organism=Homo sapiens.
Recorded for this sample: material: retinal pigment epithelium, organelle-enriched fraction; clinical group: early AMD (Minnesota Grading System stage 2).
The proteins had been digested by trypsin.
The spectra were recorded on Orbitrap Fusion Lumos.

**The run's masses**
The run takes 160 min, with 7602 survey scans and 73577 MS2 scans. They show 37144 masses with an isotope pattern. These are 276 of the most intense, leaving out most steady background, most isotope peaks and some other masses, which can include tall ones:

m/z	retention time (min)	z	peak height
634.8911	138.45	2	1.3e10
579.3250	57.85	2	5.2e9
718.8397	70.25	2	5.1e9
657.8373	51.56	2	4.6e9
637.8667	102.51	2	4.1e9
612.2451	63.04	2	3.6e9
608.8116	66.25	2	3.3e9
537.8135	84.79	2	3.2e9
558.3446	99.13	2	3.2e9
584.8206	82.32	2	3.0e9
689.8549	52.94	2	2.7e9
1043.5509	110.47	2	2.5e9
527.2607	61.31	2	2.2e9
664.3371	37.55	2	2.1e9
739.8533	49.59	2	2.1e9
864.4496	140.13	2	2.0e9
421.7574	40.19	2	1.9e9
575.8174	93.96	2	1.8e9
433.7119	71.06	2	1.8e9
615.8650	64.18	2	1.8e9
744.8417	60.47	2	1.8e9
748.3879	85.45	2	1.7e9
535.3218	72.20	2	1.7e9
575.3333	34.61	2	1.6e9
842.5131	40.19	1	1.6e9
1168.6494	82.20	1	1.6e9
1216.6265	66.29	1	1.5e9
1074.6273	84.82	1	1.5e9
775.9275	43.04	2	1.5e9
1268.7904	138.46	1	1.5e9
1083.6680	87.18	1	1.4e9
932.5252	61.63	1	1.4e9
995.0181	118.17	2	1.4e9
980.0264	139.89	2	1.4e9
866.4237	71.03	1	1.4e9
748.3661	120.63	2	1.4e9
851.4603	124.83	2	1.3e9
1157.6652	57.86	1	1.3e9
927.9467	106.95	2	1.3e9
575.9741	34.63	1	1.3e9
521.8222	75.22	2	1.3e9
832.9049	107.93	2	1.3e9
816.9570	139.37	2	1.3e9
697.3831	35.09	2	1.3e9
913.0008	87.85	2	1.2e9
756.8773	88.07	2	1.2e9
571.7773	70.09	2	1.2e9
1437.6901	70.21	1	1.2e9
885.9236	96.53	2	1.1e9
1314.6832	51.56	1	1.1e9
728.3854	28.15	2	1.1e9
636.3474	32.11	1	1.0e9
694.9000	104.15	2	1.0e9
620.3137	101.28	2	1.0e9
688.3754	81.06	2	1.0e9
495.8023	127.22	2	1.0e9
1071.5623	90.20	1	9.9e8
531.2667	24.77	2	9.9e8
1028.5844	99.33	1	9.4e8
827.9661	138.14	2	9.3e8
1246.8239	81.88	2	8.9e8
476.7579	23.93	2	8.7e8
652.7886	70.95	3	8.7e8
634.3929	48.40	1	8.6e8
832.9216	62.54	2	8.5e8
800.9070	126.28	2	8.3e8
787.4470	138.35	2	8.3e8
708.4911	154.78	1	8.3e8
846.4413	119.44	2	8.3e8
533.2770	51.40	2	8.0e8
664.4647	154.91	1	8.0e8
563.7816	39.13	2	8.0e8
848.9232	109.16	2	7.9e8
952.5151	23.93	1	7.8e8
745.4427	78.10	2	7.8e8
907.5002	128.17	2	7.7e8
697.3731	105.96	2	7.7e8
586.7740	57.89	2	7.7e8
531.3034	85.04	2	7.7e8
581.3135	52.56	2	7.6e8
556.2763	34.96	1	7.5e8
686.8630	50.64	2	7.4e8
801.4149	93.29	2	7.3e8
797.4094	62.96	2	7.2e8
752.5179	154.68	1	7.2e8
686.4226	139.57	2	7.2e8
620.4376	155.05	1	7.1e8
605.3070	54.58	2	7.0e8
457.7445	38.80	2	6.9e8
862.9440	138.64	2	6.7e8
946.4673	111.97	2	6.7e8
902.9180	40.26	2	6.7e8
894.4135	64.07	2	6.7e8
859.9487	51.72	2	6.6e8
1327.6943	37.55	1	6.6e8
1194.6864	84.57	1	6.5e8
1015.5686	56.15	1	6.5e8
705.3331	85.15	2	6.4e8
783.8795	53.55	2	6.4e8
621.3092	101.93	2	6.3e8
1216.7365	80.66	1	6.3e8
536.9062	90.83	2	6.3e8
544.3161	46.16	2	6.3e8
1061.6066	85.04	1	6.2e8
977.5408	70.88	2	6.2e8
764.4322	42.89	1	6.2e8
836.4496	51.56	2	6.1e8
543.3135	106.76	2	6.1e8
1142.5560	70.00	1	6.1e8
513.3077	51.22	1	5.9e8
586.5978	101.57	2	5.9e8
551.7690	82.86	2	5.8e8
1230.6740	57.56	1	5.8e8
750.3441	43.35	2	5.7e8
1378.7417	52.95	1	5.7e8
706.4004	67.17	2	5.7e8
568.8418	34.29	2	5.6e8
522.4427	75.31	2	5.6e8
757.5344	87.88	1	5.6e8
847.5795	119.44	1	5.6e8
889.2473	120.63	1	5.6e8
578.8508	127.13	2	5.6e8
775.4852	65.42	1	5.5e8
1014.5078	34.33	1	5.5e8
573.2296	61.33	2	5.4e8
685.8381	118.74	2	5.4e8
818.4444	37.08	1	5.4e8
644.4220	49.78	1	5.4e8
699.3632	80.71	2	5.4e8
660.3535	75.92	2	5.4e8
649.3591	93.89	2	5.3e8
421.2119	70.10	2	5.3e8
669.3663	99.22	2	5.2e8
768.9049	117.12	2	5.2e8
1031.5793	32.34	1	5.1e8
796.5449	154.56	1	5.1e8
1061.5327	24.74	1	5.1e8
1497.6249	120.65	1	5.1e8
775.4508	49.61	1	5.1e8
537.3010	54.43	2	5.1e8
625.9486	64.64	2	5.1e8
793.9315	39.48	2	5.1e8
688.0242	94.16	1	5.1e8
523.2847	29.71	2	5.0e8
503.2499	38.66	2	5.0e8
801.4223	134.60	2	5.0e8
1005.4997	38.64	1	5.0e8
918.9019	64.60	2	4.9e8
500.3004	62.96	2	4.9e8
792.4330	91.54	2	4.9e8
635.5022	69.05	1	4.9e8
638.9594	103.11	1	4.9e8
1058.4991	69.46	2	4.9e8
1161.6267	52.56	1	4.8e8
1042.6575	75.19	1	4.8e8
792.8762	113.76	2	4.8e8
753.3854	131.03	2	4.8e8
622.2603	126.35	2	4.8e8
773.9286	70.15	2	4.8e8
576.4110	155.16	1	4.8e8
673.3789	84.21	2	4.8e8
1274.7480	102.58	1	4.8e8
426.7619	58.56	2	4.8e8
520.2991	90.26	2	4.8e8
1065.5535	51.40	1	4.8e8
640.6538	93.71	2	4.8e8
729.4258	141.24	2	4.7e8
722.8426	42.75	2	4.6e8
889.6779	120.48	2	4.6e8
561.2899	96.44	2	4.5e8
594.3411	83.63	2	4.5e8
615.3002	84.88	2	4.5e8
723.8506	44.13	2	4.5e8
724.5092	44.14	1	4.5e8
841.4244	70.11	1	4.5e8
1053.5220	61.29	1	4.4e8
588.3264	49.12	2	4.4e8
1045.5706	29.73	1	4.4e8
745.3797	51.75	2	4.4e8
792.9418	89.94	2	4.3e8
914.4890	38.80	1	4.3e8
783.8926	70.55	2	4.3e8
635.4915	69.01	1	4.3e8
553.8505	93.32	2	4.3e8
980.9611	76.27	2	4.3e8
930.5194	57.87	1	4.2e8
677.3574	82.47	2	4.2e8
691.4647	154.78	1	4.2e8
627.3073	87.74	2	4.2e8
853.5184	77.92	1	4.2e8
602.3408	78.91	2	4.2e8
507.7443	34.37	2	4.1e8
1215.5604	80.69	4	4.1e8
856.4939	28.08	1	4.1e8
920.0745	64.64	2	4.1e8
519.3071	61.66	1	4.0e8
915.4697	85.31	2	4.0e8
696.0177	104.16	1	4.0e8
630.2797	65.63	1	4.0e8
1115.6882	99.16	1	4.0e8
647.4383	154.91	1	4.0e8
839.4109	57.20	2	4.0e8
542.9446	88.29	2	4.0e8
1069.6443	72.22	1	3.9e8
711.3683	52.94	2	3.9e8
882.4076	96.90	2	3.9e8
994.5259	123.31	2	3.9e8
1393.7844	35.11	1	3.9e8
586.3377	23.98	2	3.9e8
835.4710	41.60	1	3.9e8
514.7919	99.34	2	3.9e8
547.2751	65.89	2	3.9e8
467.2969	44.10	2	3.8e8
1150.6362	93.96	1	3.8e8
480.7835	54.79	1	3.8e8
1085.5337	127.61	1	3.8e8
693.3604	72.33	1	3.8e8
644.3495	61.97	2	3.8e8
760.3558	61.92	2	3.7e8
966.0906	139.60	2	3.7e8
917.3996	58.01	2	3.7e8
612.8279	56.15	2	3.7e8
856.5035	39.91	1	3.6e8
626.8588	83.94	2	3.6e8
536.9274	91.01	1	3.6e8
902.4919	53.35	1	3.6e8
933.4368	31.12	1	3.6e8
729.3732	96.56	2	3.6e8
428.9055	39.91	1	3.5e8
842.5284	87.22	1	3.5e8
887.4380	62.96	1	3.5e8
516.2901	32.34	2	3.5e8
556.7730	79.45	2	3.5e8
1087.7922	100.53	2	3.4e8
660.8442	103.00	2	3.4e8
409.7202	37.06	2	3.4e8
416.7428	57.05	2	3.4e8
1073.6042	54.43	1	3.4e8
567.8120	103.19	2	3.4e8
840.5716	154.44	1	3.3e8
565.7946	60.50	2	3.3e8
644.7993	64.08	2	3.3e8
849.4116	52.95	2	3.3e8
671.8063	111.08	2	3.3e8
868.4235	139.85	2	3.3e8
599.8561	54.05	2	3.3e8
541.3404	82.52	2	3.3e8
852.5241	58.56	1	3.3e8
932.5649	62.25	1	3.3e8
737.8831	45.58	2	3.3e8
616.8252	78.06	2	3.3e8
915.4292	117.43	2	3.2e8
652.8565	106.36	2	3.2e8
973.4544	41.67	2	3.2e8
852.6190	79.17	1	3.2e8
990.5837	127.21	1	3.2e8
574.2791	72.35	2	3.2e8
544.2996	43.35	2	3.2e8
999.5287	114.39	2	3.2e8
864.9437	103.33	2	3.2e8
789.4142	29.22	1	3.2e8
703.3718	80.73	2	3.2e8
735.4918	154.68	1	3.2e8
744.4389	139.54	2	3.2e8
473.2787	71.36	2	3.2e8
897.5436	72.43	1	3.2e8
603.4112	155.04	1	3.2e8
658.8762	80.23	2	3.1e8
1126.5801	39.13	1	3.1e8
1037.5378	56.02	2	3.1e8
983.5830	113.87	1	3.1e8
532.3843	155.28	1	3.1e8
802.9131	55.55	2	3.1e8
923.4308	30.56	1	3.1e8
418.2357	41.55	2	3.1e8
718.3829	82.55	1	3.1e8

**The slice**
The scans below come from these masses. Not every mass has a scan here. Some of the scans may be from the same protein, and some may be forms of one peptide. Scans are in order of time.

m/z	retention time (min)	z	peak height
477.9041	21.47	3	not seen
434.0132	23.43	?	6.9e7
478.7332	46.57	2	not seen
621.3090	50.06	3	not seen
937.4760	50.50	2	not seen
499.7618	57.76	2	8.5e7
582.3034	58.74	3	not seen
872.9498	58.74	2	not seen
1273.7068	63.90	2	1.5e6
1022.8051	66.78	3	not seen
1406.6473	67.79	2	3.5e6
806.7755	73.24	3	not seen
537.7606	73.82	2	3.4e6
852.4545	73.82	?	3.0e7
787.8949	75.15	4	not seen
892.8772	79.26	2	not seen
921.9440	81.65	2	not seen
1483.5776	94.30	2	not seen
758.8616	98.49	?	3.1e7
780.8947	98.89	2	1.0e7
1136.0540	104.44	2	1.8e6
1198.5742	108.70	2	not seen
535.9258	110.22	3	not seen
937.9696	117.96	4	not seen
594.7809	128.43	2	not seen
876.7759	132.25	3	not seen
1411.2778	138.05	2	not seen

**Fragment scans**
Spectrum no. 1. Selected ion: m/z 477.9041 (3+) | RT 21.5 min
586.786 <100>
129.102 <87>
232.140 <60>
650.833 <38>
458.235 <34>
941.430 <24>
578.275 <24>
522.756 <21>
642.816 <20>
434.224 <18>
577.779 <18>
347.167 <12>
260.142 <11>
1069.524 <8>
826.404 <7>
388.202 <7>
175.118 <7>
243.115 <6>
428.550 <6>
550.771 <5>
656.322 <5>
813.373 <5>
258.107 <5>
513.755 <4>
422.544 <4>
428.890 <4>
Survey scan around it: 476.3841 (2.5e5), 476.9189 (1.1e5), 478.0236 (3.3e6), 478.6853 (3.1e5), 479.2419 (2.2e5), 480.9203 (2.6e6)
First choice: MKQEPVRTDDGR
Confidence: 0.99
From: Rho-related GTP-binding protein RhoB (RHOB, P62745)
Peak annotations: y(1) 175.118; y(2) 232.140; b(2)-NH3 243.115; internal QE 258.107; b(2) 260.142; y(3) 347.167; b(3) 388.202; y(11)(3+) 434.224; y(8)(2+) 458.235; y(9)-H2O(2+) 513.755; y(9)(2+) 522.756; y(10)-H2O(2+) 577.779; y(10)-NH3(2+) 578.275; y(10)(2+) 586.786; y(11)(2+) 650.833

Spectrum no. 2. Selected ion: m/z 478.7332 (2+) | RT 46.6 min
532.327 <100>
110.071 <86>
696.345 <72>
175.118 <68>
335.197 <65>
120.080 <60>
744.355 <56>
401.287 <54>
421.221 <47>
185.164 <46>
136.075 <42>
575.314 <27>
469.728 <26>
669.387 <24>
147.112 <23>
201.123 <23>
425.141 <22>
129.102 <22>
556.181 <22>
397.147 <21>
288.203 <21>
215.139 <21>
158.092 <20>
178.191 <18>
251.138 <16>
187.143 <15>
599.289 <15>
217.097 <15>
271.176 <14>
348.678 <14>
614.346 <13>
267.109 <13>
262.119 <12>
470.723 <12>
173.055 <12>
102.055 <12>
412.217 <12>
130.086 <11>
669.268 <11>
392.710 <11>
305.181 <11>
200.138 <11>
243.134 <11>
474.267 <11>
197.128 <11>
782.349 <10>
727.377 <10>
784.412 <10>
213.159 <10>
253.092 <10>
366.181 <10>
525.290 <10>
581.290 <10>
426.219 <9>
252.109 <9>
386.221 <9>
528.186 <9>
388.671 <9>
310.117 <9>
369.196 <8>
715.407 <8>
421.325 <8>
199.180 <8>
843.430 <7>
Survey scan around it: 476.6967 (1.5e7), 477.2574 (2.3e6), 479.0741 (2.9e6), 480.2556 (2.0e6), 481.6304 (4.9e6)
First choice: DGDHMIIR
Confidence: 0.99
From: Retinol-binding protein 1 (RBP1, P09455)
Peak annotations: immonium H 110.071; y(1)-NH3 158.092; b(2) 173.055; y(1) 175.118; internal DH 253.092; y(2)-NH3 271.176; y(2) 288.203; internal GDH 310.117; y(5)(2+) 335.197; y(6)(2+) 392.710; a(4) 397.147; y(3) 401.287; y(7)-H2O(2+) 412.217; y(7)(2+) 421.221; b(4) 425.141; precursor-H2O(2+) 469.728; a(5) 528.186; y(4) 532.327; b(5) 556.181; b(6) 669.268; y(5) 669.387; b(7) 782.349; y(6) 784.412

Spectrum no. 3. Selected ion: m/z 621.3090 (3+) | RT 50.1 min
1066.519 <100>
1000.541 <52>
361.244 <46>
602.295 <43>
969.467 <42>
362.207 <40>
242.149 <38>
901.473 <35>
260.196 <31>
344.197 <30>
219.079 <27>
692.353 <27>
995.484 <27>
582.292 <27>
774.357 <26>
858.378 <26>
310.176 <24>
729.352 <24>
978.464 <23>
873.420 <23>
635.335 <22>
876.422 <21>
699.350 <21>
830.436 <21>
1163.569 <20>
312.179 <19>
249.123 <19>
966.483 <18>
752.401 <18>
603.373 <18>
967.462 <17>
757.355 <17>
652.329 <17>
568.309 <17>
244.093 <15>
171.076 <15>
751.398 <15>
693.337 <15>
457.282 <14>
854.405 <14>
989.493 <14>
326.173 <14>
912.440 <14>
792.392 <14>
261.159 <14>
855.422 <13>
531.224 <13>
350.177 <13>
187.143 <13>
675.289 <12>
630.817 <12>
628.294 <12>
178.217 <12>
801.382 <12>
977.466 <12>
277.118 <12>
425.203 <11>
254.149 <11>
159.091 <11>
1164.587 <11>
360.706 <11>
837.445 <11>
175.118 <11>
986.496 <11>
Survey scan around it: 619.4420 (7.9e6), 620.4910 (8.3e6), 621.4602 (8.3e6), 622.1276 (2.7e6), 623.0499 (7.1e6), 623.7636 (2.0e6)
First choice: VKQDMPPPGGYGPIDYK
Confidence: 0.99
From: NADH dehydrogenase [ubiquinone] 1 alpha subcomplex subunit 13 (NDUFA13, Q9P0J0)
Peak annotations: y(2) 310.176; internal PID 326.173; b(6)(2+) 350.177; y(3) 425.203; y(11)(2+) 582.292; b(5) 602.295; y(12)(2+) 630.817; y(5) 635.335; b(6) 699.350; y(7) 855.422; y(16)-NH3(2+) 873.420; b(8)-NH3 876.422; y(8) 912.440; y(9) 969.467; b(10)-H2O 989.493; y(10) 1066.519; y(11) 1163.569

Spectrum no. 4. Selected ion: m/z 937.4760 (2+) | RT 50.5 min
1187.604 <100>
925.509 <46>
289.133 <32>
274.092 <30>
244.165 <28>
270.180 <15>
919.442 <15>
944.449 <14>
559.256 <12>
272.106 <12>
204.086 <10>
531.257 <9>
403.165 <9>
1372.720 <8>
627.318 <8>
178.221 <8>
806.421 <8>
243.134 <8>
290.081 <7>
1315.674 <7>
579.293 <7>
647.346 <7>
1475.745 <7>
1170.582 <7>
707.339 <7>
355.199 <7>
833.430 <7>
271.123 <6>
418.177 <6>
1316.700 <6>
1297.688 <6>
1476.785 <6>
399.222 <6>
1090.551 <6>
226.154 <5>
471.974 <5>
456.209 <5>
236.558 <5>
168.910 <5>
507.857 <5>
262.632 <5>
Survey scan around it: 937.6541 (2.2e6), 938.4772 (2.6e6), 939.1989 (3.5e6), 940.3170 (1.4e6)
First choice: GVLEC[Carbamidomethyl]KPGEASVFQQPK
Confidence: 0.90
From: Exocyst complex component 2 (EXOC2, Q96KP1)
Peak annotations: y(2)-H2O 226.154; y(2) 244.165; b(3) 270.180; y(3)-NH3 355.199; b(4) 399.222; internal LEC[Carbamidomethyl] 403.165; internal EC[Carbamidomethyl]K 418.177; a(5) 531.257; b(5) 559.256; y(5) 647.346; y(10) 1090.551; y(11)-NH3 1170.582; y(11) 1187.604; y(12)-H2O 1297.688; y(13) 1475.745

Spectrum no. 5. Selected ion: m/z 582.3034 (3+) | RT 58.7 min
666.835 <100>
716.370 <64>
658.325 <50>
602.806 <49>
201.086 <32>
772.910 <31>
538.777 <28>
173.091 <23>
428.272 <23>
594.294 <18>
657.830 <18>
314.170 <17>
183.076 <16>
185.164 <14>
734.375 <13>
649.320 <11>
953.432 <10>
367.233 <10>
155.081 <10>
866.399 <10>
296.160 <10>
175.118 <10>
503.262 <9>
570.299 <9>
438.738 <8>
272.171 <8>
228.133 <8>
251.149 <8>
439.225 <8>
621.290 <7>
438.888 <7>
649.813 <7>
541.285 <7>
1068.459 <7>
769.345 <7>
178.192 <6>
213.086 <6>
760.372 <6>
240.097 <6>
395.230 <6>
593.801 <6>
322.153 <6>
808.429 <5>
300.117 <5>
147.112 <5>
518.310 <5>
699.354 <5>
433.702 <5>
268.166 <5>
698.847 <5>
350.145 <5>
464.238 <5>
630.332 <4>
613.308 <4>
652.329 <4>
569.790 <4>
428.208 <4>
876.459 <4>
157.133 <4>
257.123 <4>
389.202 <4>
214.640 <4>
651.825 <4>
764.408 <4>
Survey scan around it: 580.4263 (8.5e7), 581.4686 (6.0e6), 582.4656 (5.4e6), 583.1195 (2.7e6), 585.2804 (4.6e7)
First choice: EALVQQAEVFSDRPR
Confidence: 0.99
From: Cytochrome P450 2U1 (CYP2U1, Q7Z449)
Peak annotations: a(2) 173.091; y(1) 175.118; b(2)-H2O 183.076; b(2) 201.086; y(3)(2+) 214.640; internal VQ 228.133; internal QQ 257.123; y(2) 272.171; b(3)-H2O 296.160; b(3) 314.170; y(6)(2+) 389.202; b(4)-H2O 395.230; y(3) 428.272; y(7)(2+) 438.738; y(8)(2+) 503.262; y(9)(2+) 538.777; y(10)-H2O(2+) 593.801; y(10)-NH3(2+) 594.294; y(10)(2+) 602.806; y(5)-NH3 613.308; y(5) 630.332; b(6)-NH3 652.329; y(11)-H2O(2+) 657.830; y(11)-NH3(2+) 658.325; y(11)(2+) 666.835; y(12)(2+) 716.370; y(6)-NH3 760.372; y(13)(2+) 772.910; y(14)(2+) 808.429; y(7) 876.459

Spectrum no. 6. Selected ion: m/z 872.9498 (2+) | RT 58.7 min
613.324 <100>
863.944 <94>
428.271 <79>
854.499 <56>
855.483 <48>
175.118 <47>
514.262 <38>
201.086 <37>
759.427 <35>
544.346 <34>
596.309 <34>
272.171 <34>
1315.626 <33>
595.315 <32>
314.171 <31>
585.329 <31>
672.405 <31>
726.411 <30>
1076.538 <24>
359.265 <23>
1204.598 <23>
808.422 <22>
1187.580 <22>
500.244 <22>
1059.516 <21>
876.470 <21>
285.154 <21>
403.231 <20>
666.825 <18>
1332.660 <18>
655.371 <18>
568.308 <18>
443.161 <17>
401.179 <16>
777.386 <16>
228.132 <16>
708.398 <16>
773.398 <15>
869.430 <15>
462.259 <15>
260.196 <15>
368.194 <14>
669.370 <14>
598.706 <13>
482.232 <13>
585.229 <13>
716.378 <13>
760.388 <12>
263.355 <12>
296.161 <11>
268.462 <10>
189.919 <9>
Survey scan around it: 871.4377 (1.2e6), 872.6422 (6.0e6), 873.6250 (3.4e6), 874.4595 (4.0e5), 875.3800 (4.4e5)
Same neutral mass as scan 5, in a different charge state and at about the same time. The peaks in common include that scan's b(3), y(1), y(2), y(3), y(7), y(11)(2+), y(12)(2+) and y(14)(2+).
First choice: EALVQQAEVFSDRPR
Confidence: 0.99
From: Cytochrome P450 2U1 (CYP2U1, Q7Z449)
Peak annotations: y(1) 175.118; b(2) 201.086; internal VQ 228.132; y(2) 272.171; b(3)-H2O 296.161; b(3) 314.171; y(3) 428.271; y(11)(2+) 666.825; y(12)(2+) 716.378; y(6) 777.386; y(14)(2+) 808.422; precursor-H2O(2+) 863.944; b(8) 869.430; y(7) 876.470; y(9)-NH3 1059.516; y(9) 1076.538; y(10)-NH3 1187.580; y(10) 1204.598; y(11)-NH3 1315.626; y(11) 1332.660

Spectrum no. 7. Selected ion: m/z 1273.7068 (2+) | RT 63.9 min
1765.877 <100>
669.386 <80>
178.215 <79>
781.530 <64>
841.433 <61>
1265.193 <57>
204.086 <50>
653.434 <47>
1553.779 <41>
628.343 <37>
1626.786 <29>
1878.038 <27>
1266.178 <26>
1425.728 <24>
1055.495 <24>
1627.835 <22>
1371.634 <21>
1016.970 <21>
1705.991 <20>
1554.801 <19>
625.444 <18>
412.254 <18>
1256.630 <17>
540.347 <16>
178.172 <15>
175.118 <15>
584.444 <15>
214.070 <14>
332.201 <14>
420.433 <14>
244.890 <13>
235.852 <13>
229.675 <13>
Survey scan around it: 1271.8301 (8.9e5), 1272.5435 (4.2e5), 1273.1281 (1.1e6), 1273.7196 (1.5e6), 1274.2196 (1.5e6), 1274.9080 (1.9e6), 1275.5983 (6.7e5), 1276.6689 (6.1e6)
First choice: KIANLLKPDKEIVQDGDHMIIR
Confidence: 0.90
From: Retinol-binding protein 1 (RBP1, P09455)
Peak annotations: y(1) 175.118; internal IANL 412.254; b(5) 540.347; a(6) 625.444; b(6) 653.434; y(5) 669.386; b(7) 781.530; y(7) 841.433; precursor-NH3(2+) 1265.193; y(12) 1425.728; b(15) 1705.991; y(15) 1765.877; b(17) 1878.038

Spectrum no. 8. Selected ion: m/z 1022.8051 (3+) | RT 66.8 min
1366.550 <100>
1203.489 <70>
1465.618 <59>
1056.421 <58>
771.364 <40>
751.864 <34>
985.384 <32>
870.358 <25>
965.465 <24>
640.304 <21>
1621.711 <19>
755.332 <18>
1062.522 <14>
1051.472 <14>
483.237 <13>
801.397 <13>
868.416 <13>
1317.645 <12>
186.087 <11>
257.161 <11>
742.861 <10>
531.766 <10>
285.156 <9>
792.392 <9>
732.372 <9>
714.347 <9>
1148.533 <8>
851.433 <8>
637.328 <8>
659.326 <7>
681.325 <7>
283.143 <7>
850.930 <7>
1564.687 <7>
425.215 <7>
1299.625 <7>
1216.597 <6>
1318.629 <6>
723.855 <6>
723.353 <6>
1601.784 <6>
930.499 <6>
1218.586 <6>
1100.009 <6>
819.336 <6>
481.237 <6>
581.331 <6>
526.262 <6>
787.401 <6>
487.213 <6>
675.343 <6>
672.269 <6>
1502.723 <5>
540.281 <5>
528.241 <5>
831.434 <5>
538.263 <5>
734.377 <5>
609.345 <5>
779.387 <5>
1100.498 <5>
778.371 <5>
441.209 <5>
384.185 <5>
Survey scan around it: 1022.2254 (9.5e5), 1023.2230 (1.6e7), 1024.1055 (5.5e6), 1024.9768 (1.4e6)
First choice: GGAVGGEKDPPPPGTQGVVYFADDDNTYSR
Confidence: 0.99
From: Galactosylgalactosylxylosylprotein 3-beta-glucuronosyltransferase 3 (B3GAT3, O94766)
Peak annotations: b(3) 186.087; a(4) 257.161; b(4) 285.156; internal PGTQ 384.185; y(3) 425.215; internal PGTQG 441.209; internal PPGTQ 481.237; b(11)(2+) 483.237; y(4) 526.262; b(7) 528.241; b(12)(2+) 531.766; internal PPGTQG 538.263; internal PGTQGV 540.281; y(5) 640.304; b(15)(2+) 659.326; b(16)-H2O(2+) 714.347; b(16)(2+) 723.353; b(16)(2+) isotope 723.855; b(17)-H2O(2+) 742.861; b(17)(2+) 751.864; y(6) 755.332; b(9) 771.364; b(18)-H2O(2+) 792.392; b(18)(2+) 801.397; b(19)(2+) 850.930; b(19)(2+) isotope 851.433; b(10) 868.416; y(7) 870.358; b(11) 965.465; y(8) 985.384; y(19)(2+) 1051.472; y(9) 1056.421; b(12) 1062.522; y(20)(2+) 1100.009; y(21)(2+) 1148.533; y(10) 1203.489; b(14) 1216.597; b(15)-H2O 1299.625; b(15) 1317.645; y(11) 1366.550; y(12) 1465.618; b(17) 1502.723; y(13) 1564.687; b(18) 1601.784; y(14) 1621.711

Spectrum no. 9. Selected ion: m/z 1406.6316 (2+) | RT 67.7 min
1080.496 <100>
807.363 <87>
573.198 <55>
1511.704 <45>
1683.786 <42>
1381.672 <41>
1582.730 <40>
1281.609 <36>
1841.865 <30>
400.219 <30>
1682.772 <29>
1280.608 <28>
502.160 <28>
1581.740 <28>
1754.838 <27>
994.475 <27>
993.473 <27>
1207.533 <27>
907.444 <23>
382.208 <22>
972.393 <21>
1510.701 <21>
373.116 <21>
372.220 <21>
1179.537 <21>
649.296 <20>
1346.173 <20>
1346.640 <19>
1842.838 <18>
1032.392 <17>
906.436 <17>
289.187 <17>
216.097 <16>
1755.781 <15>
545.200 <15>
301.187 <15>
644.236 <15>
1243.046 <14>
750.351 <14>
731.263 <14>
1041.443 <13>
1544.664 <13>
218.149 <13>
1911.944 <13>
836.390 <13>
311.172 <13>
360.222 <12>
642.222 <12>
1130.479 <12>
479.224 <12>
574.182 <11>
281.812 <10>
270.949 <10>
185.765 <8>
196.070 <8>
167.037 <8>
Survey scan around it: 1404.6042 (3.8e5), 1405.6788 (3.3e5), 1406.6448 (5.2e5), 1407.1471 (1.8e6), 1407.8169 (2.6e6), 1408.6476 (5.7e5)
First choice: no peptide assigned

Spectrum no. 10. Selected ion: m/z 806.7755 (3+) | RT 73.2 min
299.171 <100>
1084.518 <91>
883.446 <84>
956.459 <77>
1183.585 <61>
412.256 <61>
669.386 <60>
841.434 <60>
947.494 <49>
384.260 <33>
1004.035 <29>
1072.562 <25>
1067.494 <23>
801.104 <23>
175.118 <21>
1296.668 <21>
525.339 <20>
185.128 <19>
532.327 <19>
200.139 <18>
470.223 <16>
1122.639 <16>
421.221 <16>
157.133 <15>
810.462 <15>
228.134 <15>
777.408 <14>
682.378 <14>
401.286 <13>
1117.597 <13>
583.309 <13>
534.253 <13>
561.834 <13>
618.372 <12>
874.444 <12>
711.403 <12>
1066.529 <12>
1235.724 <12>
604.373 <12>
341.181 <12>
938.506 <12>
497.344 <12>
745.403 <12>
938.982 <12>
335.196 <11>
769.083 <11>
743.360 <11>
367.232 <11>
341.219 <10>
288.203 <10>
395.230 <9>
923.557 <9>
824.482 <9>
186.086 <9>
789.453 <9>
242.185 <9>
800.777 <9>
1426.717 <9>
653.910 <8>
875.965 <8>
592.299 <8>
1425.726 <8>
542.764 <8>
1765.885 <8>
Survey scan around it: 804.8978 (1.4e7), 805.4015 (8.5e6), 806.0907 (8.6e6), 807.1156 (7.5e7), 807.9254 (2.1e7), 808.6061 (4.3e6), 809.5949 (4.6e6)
Compared with scan 7, this peptide measures about 128.09 Da lighter. Recurring here: that scan's y(1), y(5), y(7), y(12) and y(15). Shifted by that mass: scan 7's b(5) to 412.256 (b(4) here), b(6) to 525.339 (b(5) here).
First choice: IANLLKPDKEIVQDGDHMIIR
Confidence: 0.99
From: Retinol-binding protein 1 (RBP1, P09455)
Peak annotations: a(2) 157.133; y(1) 175.118; b(2) 185.128; internal AN 186.086; internal NL-CO 200.139; internal NL 228.134; internal LK 242.185; y(2) 288.203; b(3) 299.171; y(5)(2+) 335.196; internal KPD 341.181; internal NLL 341.219; b(7)-NH3(2+) 367.232; y(3)-NH3 384.260; b(4)-NH3 395.230; y(3) 401.286; b(4) 412.256; y(7)(2+) 421.221; y(8)-NH3(2+) 470.223; a(5) 497.344; b(5) 525.339; y(4) 532.327; y(9)-NH3(2+) 534.253; y(9)(2+) 542.764; b(10)(2+) 561.834; internal PDKEI 583.309; y(10)(2+) 592.299; b(11)(2+) 618.372; y(5) 669.386; internal PDKEIV 682.378; y(19)(3+) 745.403; y(20)(3+) 769.083; y(13)(2+) 777.408; b(14)(2+) 789.453; precursor-H2O(3+) 800.777; precursor-NH3(3+) 801.104; y(7) 841.434; y(15)-H2O(2+) 874.444; y(15)(2+) 883.446; y(16)-NH3(2+) 938.982; y(16)(2+) 947.494; y(8) 956.459; y(17)(2+) 1004.035; y(9)-NH3 1067.494; y(9) 1084.518; y(19)(2+) 1117.597; y(10) 1183.585; b(11) 1235.724; y(11) 1296.668; y(12) 1425.726; y(12) isotope 1426.717; y(15) 1765.885

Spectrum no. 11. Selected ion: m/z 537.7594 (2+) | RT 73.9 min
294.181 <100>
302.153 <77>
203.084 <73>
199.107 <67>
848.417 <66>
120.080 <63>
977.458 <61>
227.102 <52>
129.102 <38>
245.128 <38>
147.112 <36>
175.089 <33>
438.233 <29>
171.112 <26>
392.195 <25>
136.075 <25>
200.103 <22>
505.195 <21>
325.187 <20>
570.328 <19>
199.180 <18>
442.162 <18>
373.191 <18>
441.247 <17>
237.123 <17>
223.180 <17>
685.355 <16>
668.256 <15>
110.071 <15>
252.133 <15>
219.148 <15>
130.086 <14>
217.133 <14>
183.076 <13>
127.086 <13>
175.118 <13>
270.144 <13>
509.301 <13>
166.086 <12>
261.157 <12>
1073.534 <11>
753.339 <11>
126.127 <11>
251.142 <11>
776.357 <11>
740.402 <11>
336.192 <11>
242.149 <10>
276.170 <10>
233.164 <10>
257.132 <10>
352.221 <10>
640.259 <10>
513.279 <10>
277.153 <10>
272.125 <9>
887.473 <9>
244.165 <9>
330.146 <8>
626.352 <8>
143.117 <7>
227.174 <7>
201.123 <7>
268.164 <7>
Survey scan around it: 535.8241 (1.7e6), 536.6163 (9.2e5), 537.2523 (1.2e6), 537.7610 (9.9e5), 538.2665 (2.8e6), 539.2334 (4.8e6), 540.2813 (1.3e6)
First choice: PEYDYLFK
Confidence: 0.99
From: Ras-related protein Rab-1A (RAB1A, P62820) (or a close relative)
Peak annotations: immonium F 120.080; y(1)-H2O 129.102; y(1)-NH3 130.086; immonium Y 136.075; y(1) 147.112; a(2) 199.107; b(2) 227.102; y(2)-H2O 276.170; y(2)-NH3 277.153; y(2) 294.181; internal YDY 442.162; b(4) 505.195; y(4) 570.328; a(5) 640.259; b(5) 668.256; y(5) 685.355; y(6) 848.417; y(7) 977.458

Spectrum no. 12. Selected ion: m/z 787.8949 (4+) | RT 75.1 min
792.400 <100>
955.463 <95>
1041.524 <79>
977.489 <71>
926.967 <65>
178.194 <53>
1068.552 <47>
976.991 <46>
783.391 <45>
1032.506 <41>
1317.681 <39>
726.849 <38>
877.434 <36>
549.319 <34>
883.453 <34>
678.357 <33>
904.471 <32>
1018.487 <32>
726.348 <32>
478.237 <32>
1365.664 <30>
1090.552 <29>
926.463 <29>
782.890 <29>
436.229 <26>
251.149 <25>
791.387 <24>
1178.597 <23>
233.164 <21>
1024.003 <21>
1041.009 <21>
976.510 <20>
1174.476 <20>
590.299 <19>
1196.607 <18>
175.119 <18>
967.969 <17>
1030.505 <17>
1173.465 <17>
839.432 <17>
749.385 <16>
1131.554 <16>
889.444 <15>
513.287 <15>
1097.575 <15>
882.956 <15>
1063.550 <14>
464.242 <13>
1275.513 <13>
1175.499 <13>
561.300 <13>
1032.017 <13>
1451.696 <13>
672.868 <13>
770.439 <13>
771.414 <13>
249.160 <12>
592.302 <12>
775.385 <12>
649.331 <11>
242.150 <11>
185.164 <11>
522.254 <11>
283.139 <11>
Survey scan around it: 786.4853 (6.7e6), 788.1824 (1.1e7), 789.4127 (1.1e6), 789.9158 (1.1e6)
First choice: HLGQIENYLQTSSLLASDHHLTEEERK
Confidence: 0.99
From: Trafficking protein particle complex subunit 10 (TRAPPC10, P48553)
Peak annotations: internal QI 242.150; b(2) 251.149; b(4) 436.229; b(8)(2+) 478.237; y(13)(3+) 522.254; b(5) 549.319; y(4) 561.300; b(10)-NH3(2+) 590.299; b(11)(2+) 649.331; b(6) 678.357; y(12)(2+) 726.348; y(12)(2+) isotope 726.849; b(7)-NH3 775.385; y(13)(2+) 782.890; precursor-H2O(4+) 783.391; y(6) 791.387; b(7) 792.400; y(14)(2+) 839.432; y(15)(2+) 882.956; y(7) 904.471; y(16)(2+) 926.463; b(8) 955.463; y(17)-H2O(2+) 967.969; y(17)(2+) 976.991; b(18)-NH3(2+) 977.489; y(18)-H2O(2+) 1032.017; y(18)-NH3(2+) 1032.506; y(18)(2+) 1041.009; y(8) 1041.524; b(9) 1068.552; y(19)(2+) 1097.575; y(9) 1178.597; b(10) 1196.607; y(12) 1451.696

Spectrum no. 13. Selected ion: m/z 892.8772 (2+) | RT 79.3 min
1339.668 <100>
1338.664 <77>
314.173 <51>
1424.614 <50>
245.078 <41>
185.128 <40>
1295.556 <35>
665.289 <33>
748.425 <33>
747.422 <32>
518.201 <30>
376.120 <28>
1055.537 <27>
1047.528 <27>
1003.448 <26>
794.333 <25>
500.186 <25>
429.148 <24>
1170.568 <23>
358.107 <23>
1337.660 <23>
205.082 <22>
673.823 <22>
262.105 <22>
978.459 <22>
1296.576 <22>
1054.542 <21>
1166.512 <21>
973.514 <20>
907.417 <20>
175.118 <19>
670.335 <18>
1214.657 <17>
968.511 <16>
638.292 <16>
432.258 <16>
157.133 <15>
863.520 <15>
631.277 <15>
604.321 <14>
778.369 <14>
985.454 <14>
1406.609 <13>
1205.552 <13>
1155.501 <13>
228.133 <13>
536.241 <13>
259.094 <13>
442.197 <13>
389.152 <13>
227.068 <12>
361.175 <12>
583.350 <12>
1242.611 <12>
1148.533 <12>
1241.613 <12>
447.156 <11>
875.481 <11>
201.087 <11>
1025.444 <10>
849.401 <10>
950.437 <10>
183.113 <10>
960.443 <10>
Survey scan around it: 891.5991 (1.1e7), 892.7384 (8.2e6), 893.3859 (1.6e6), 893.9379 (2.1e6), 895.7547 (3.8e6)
First choice: EDMAALEKDYEEVGAD
Confidence: 0.99
From: Tubulin alpha-1C chain (TUBA1C, Q9BQE3)
Peak annotations: y(2) 205.082; b(2)-H2O 227.068; b(2) 245.078; y(3) 262.105; internal ALE 314.173; b(3)-H2O 358.107; y(4) 361.175; b(3) 376.120; internal DMAA 389.152; b(4)-H2O 429.148; b(4) 447.156; b(5)-H2O 500.186; b(5) 518.201; internal EKDY 536.241; b(6) 631.277; b(9)-H2O 985.454; b(9) 1003.448; y(9) 1025.444; b(10) 1166.512; b(11) 1295.556; b(12)-H2O 1406.609; b(12) 1424.614

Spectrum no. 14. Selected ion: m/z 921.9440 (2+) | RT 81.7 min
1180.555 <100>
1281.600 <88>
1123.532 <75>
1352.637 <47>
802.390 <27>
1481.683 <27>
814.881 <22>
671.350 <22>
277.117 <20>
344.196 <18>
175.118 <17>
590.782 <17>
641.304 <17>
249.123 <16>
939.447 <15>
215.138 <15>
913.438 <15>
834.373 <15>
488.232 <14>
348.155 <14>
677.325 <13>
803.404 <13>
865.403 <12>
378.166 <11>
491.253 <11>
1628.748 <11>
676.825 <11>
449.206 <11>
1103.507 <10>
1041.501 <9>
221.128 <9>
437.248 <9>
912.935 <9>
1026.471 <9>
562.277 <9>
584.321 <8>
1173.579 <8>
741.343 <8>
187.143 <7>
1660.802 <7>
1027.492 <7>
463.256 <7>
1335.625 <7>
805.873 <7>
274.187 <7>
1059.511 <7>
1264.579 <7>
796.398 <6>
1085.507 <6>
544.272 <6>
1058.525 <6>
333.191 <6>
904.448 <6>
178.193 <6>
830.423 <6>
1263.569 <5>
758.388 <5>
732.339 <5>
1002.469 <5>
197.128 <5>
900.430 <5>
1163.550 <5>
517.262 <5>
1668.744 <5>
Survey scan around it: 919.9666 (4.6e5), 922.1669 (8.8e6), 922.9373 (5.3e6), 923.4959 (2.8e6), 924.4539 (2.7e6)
First choice: LTFEATGPSHMSFYVR
Confidence: 0.99
From: Endoplasmic reticulum metallopeptidase 1 (ERMP1, Q7Z2K6)
Peak annotations: y(1) 175.118; a(2) 187.143; b(2)-H2O 197.128; b(2) 215.138; internal TF-CO 221.128; internal TF 249.123; y(2) 274.187; internal FE 277.117; b(3)-H2O 344.196; internal FEA 348.155; internal TFE 378.166; y(3) 437.248; internal TFEA 449.206; a(4) 463.256; b(4) 491.253; b(5)-H2O 544.272; y(4) 584.321; y(10)(2+) 590.782; y(11)(2+) 641.304; y(5) 671.350; y(12)(2+) 676.825; y(12)(2+) isotope 677.325; y(13)-H2O(2+) 732.339; y(13)(2+) 741.343; y(6) 802.390; y(14)-H2O(2+) 805.873; y(14)(2+) 814.881; y(15)(2+) 865.403; b(9) 904.448; precursor-H2O(2+) 912.935; precursor-NH3(2+) 913.438; y(7) 939.447; y(8) 1026.471; b(10) 1041.501; y(9) 1123.532; y(10) 1180.555; y(11)-NH3 1264.579; y(11) 1281.600; y(12)-NH3 1335.625; y(12) 1352.637; y(13) 1481.683; y(14) 1628.748

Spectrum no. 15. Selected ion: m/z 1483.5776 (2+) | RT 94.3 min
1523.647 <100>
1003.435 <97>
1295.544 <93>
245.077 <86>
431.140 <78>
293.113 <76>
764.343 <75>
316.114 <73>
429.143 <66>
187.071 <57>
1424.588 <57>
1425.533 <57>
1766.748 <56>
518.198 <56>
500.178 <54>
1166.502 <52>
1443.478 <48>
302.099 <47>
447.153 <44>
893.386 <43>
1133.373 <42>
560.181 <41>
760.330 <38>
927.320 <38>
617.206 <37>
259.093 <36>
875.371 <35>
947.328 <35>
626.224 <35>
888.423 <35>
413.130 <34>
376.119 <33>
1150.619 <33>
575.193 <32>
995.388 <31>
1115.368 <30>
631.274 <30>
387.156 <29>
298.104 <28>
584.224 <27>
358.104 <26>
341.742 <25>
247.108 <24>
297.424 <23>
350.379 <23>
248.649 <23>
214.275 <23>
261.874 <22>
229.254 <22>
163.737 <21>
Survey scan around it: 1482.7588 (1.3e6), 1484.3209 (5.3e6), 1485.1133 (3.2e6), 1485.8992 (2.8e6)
Compared with scan 13, this peptide measures about 1181.40 Da heavier. Shared peaks include scan 13's b(3), b(4), b(5), b(6), b(9), b(10), b(11) and b(12). Shifted by that mass: scan 13's y(3) to 1443.478 (y(14) here).
First choice: EDMAALEKDYEEVGADSADGEDEGEEY
Confidence: 0.99
From: Tubulin alpha-1C chain (TUBA1C, Q9BQE3)
Peak annotations: internal AD 187.071; b(2) 245.077; internal EE 259.093; y(2)-H2O 293.113; internal EGE-H2O 298.104; internal DGE 302.099; internal EGE 316.114; b(3)-H2O 358.104; b(3) 376.119; b(4)-H2O 429.143; internal GEDE 431.140; b(4) 447.153; b(5)-H2O 500.178; b(5) 518.198; y(5) 626.224; b(6) 631.274; b(7) 760.330; b(16)-NH3(2+) 875.371; b(8) 888.423; y(8) 927.320; b(9) 1003.435; b(10) 1166.502; b(11) 1295.544; b(12) 1424.588; y(14) 1443.478; b(13) 1523.647; b(16) 1766.748

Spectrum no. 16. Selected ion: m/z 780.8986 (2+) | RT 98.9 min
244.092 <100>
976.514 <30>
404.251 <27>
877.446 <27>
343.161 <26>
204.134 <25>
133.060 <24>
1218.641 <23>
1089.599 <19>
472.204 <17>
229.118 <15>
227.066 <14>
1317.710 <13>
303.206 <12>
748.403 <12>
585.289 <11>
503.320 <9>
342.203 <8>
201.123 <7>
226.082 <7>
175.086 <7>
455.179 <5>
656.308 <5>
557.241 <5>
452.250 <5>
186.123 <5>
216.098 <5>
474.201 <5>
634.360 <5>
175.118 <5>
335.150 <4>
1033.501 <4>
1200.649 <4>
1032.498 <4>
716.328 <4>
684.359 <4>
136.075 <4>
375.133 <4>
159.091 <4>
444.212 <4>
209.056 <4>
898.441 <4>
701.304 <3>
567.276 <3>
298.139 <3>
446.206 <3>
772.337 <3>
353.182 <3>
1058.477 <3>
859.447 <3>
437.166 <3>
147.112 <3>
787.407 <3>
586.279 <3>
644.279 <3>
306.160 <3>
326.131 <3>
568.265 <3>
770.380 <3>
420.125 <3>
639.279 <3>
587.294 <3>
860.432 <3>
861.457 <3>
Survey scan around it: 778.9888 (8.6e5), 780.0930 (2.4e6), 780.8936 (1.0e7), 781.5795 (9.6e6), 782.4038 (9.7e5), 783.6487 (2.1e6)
First choice: DQVELVENMVTVGK
Confidence: 0.99
From: Adenosine 5'-monophosphoramidase HINT3 (HINT3, Q9NQE9)
Peak annotations: y(1) 147.112; y(2)-H2O 186.123; internal VT 201.123; y(2) 204.134; a(2) 216.098; b(2)-H2O 226.082; b(2)-NH3 227.066; internal VE 229.118; b(2) 244.092; y(3) 303.206; b(3)-NH3 326.131; internal VEL 342.203; b(3) 343.161; internal ENM 375.133; y(4) 404.251; a(4) 444.212; internal NMVT 446.206; b(4)-NH3 455.179; b(4) 472.204; internal VENM 474.201; y(5) 503.320; b(5)-H2O 567.276; b(5)-NH3 568.265; b(5) 585.289; y(6) 634.360; b(6) 684.359; y(7) 748.403; y(8) 877.446; y(9) 976.514; b(9) 1058.477; y(10) 1089.599; y(11) 1218.641; y(12) 1317.710

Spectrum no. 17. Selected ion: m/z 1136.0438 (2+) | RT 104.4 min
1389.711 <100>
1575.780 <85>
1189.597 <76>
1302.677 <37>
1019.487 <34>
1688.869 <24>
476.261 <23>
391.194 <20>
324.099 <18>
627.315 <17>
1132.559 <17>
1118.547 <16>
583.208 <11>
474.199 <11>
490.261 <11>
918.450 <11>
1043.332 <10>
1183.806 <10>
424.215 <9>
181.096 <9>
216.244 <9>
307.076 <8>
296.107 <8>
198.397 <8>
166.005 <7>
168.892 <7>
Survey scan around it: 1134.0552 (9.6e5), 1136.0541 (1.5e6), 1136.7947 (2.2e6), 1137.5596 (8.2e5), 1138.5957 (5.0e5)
First choice: YC[Carbamidomethyl]TSALWSLGLTQYHVSER
Confidence: 0.99
From: Aquaporin-11 (AQP11, Q8NBQ7)
Peak annotations: a(2) 296.107; b(2) 324.099; y(3) 391.194; y(4) 490.261; b(5) 583.208; y(5) 627.315; y(7) 918.450; y(8) 1019.487; y(9) 1132.559; y(10) 1189.597; y(11) 1302.677; y(12) 1389.711; y(13) 1575.780; y(14) 1688.869

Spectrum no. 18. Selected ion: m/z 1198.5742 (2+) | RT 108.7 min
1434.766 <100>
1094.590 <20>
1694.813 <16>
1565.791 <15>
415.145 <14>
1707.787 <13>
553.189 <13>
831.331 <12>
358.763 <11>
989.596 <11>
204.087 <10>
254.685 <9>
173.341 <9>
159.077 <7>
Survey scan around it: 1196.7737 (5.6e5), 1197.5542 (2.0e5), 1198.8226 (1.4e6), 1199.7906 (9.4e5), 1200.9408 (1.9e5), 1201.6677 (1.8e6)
First choice: [Gln->pyro-Glu]-QESSSSLEMPSGVALEEGAHVLR
Confidence: 0.60
From: Trafficking protein particle complex subunit 10 (TRAPPC10, P48553), if the peptide is right
Peak annotations: b(4) 415.145; b(8) 831.331; y(10) 1094.590; y(14) 1434.766; y(15) 1565.791

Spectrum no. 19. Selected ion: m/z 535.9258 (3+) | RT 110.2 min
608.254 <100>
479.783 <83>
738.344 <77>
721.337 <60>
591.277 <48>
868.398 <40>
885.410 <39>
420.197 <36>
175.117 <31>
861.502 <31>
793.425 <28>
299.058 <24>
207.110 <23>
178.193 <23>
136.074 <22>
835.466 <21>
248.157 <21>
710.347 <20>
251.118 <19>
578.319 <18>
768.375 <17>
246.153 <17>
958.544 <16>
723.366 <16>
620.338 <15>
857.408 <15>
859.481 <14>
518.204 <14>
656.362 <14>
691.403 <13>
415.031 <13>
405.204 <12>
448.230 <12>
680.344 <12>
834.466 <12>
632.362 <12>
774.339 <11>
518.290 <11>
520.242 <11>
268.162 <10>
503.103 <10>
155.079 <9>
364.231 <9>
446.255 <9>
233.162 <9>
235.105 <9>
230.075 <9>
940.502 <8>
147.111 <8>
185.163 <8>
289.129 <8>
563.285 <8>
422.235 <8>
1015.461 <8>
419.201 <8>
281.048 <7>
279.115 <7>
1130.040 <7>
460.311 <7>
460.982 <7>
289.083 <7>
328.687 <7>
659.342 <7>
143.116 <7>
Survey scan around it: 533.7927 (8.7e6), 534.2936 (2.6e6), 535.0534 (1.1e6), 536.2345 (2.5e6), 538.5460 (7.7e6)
First choice: RFDTAFFLC[Carbamidomethyl]C[Carbamidomethyl]LR
Confidence: 0.99
From: Acyl-coenzyme A diphosphatase NUDT19 (NUDT19, A8MXV4)
Peak annotations: y(1) 175.117; b(3) 419.201; y(3) 448.230; b(4) 520.242; a(5) 563.285; b(5) 591.277; y(4) 608.254; a(6) 710.347; y(5) 721.337; b(6) 738.344; y(6) 868.398; b(7) 885.410; y(7) 1015.461
Another precursor seems to contribute: LLHPDFISYLTER, 3+, precursor 535.29. Ions: b(3) 364.231; y(3) 405.204; b(6) 723.366; y(6) 768.375

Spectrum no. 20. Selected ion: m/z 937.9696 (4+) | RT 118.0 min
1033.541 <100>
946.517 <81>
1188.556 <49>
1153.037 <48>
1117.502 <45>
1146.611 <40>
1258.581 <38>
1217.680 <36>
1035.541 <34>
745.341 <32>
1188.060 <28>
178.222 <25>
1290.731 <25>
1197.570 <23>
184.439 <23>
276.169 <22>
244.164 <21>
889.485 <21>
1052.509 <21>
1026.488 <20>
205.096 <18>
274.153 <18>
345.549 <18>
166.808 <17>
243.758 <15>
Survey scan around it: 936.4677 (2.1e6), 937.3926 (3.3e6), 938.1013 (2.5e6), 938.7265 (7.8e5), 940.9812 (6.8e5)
First choice: FGSADNIAHLKDPLEDGPPEEAAR[Deamidated]ALSGSATLVSSPK
Confidence: 0.45
Competing matches: FGSADN[Deamidated]IAHLKDPLEDGPPEEAARALSGSATLVSSPK (confidence 0.30)
From: Transmembrane and coiled-coil domains protein 2 (TMCC2, O75069), if the peptide is right
Peak annotations, taking the likeliest candidate: b(2) 205.096; y(2) 244.164; y(9) 889.485; y(10) 946.517; b(10) 1026.488; y(11) 1033.541; b(20)(2+) 1052.509; y(12) 1146.611; b(23)(2+) 1188.060; b(23)(2+) isotope 1188.556; y(13) 1217.680

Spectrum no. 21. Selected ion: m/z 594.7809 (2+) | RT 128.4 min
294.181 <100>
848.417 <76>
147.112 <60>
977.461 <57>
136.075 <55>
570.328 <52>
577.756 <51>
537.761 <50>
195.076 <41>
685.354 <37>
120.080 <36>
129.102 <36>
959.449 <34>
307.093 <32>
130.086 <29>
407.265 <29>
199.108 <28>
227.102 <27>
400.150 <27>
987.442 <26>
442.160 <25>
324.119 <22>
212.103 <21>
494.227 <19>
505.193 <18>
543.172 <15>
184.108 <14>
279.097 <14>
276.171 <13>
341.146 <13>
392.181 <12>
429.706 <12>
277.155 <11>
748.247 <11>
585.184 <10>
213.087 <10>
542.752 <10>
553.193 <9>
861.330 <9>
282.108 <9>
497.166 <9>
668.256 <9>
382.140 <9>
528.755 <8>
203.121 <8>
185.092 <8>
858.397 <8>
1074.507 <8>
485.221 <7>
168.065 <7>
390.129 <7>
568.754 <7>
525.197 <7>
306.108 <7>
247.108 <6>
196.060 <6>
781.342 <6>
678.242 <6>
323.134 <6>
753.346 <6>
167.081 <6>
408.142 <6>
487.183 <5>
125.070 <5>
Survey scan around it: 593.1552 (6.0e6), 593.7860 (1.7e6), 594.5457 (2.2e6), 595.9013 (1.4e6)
Against scan 11, the neutral mass is about 114.04 Da heavier. Shared peaks include that scan's y(1), y(2), y(4), y(5), y(6) and y(7). Moved by the same mass: scan 11's b(2) to 341.146 (b(3) here).
First choice: NPEYDYLFK
Confidence: 0.99
From: Ras-related protein Rab-1A (RAB1A, P62820) (or a close relative)
Peak annotations: immonium F 120.080; y(1)-H2O 129.102; y(1)-NH3 130.086; immonium Y 136.075; y(1) 147.112; a(2) 184.108; b(2)-NH3 195.076; internal PE-CO 199.108; b(2) 212.103; internal PE 227.102; y(2)-H2O 276.171; y(2)-NH3 277.155; internal YD 279.097; y(2) 294.181; b(3)-H2O 323.134; b(3)-NH3 324.119; b(3) 341.146; internal EYD-H2O 390.129; internal DYL 392.181; y(3) 407.265; internal EYD 408.142; internal YDY 442.160; b(4)-NH3 487.183; internal PEYD 505.193; y(8)-H2O(2+) 528.755; y(8)(2+) 537.761; y(4) 570.328; internal PEYDY 668.256; y(5) 685.354; internal PEYDYL 781.342; y(6) 848.417; y(7)-H2O 959.449; y(7) 977.461; y(8) 1074.507

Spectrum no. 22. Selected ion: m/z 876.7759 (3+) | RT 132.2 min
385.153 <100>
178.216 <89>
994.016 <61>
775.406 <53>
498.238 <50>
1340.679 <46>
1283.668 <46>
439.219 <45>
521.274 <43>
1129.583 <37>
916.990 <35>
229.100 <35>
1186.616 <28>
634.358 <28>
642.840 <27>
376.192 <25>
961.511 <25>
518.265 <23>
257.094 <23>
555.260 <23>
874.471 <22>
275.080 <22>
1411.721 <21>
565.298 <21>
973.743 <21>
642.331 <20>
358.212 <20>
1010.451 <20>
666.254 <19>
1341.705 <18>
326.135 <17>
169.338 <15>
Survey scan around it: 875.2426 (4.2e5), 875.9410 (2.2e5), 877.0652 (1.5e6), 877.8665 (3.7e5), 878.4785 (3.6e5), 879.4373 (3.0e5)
First choice: C[Pyro-carbamidomethyl]LQLGSPGPGPVAAGPGPASVSGLAAGSGR
Confidence: 0.75
From: Uncharacterized protein KIAA2013 (KIAA2013, Q8IYS2), if the peptide is right
Peak annotations: a(2) 229.100; b(2) 257.094; y(4) 376.192; b(3) 385.153; b(4) 498.238; y(6) 518.265; b(5) 555.260; y(13)(2+) 565.298; y(15)(2+) 642.331; y(9) 775.406; y(10) 874.471; y(22)(2+) 916.990; y(11) 961.511; y(24)(2+) 994.016; y(13) 1129.583; y(14) 1186.616; y(15) 1283.668; y(16) 1340.679; y(17) 1411.721

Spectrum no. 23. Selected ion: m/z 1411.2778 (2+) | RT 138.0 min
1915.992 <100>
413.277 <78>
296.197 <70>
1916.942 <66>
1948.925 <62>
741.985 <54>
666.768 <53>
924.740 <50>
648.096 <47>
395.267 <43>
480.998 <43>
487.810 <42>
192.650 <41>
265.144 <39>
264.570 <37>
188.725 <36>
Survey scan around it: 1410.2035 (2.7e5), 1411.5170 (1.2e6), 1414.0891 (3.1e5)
First choice: LTVVVPLAIPHMTSENTVLQGYTIPK
Confidence: 0.60
From: Cytochrome P450 2U1 (CYP2U1, Q7Z449), if the peptide is right
Peak annotations: b(3)-H2O 296.197; b(4)-H2O 395.267; b(4) 413.277; y(17) 1915.992

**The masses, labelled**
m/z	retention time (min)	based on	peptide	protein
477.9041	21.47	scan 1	MKQEPVRTDDGR	RHOB
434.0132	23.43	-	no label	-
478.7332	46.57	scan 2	DGDHMIIR	RBP1
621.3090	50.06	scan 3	VKQDMPPPGGYGPIDYK	NDUFA13
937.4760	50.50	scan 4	GVLEC[Carbamidomethyl]KPGEASVFQQPK	EXOC2
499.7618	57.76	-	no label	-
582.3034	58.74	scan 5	EALVQQAEVFSDRPR	CYP2U1
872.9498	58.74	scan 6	EALVQQAEVFSDRPR	CYP2U1
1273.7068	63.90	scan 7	KIANLLKPDKEIVQDGDHMIIR	RBP1
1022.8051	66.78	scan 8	GGAVGGEKDPPPPGTQGVVYFADDDNTYSR	B3GAT3
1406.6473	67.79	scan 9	no label	-
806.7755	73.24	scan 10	IANLLKPDKEIVQDGDHMIIR	RBP1
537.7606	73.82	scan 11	PEYDYLFK	RAB1A (or a close relative)
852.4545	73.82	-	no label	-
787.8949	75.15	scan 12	HLGQIENYLQTSSLLASDHHLTEEERK	TRAPPC10
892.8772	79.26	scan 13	EDMAALEKDYEEVGAD	TUBA1C
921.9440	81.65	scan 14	LTFEATGPSHMSFYVR	ERMP1
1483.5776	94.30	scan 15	EDMAALEKDYEEVGADSADGEDEGEEY	TUBA1C
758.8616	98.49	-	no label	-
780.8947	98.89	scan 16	DQVELVENMVTVGK	HINT3
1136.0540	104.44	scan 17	YC[Carbamidomethyl]TSALWSLGLTQYHVSER	AQP11
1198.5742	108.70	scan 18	[Gln->pyro-Glu]-QESSSSLEMPSGVALEEGAHVLR (uncertain)	TRAPPC10, if the peptide is right
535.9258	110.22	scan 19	RFDTAFFLC[Carbamidomethyl]C[Carbamidomethyl]LR	NUDT19
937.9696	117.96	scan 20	FGSADNIAHLKDPLEDGPPEEAAR[Deamidated]ALSGSATLVSSPK (only a guess)	TMCC2, if the peptide is right
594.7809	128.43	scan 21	NPEYDYLFK	RAB1A (or a close relative)
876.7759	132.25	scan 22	C[Pyro-carbamidomethyl]LQLGSPGPGPVAAGPGPASVSGLAAGSGR (uncertain)	KIAA2013, if the peptide is right
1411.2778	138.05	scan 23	LTVVVPLAIPHMTSENTVLQGYTIPK (uncertain)	CYP2U1, if the peptide is right

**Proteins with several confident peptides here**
- Scans 2, 7 and 10: 3 peptides of Retinol-binding protein 1 (RBP1, P09455). These scans cover residues 32-53 of its 135 residues.
- Scans 11 and 21: 2 peptides of Ras-related protein Rab-1A (RAB1A, P62820). These scans cover residues 5-13 of its 205 residues. Each could also come from a close relative.
- Scans 13 and 15: 2 peptides of Tubulin alpha-1C chain (TUBA1C, Q9BQE3). These scans cover residues 423-449 of its 449 residues.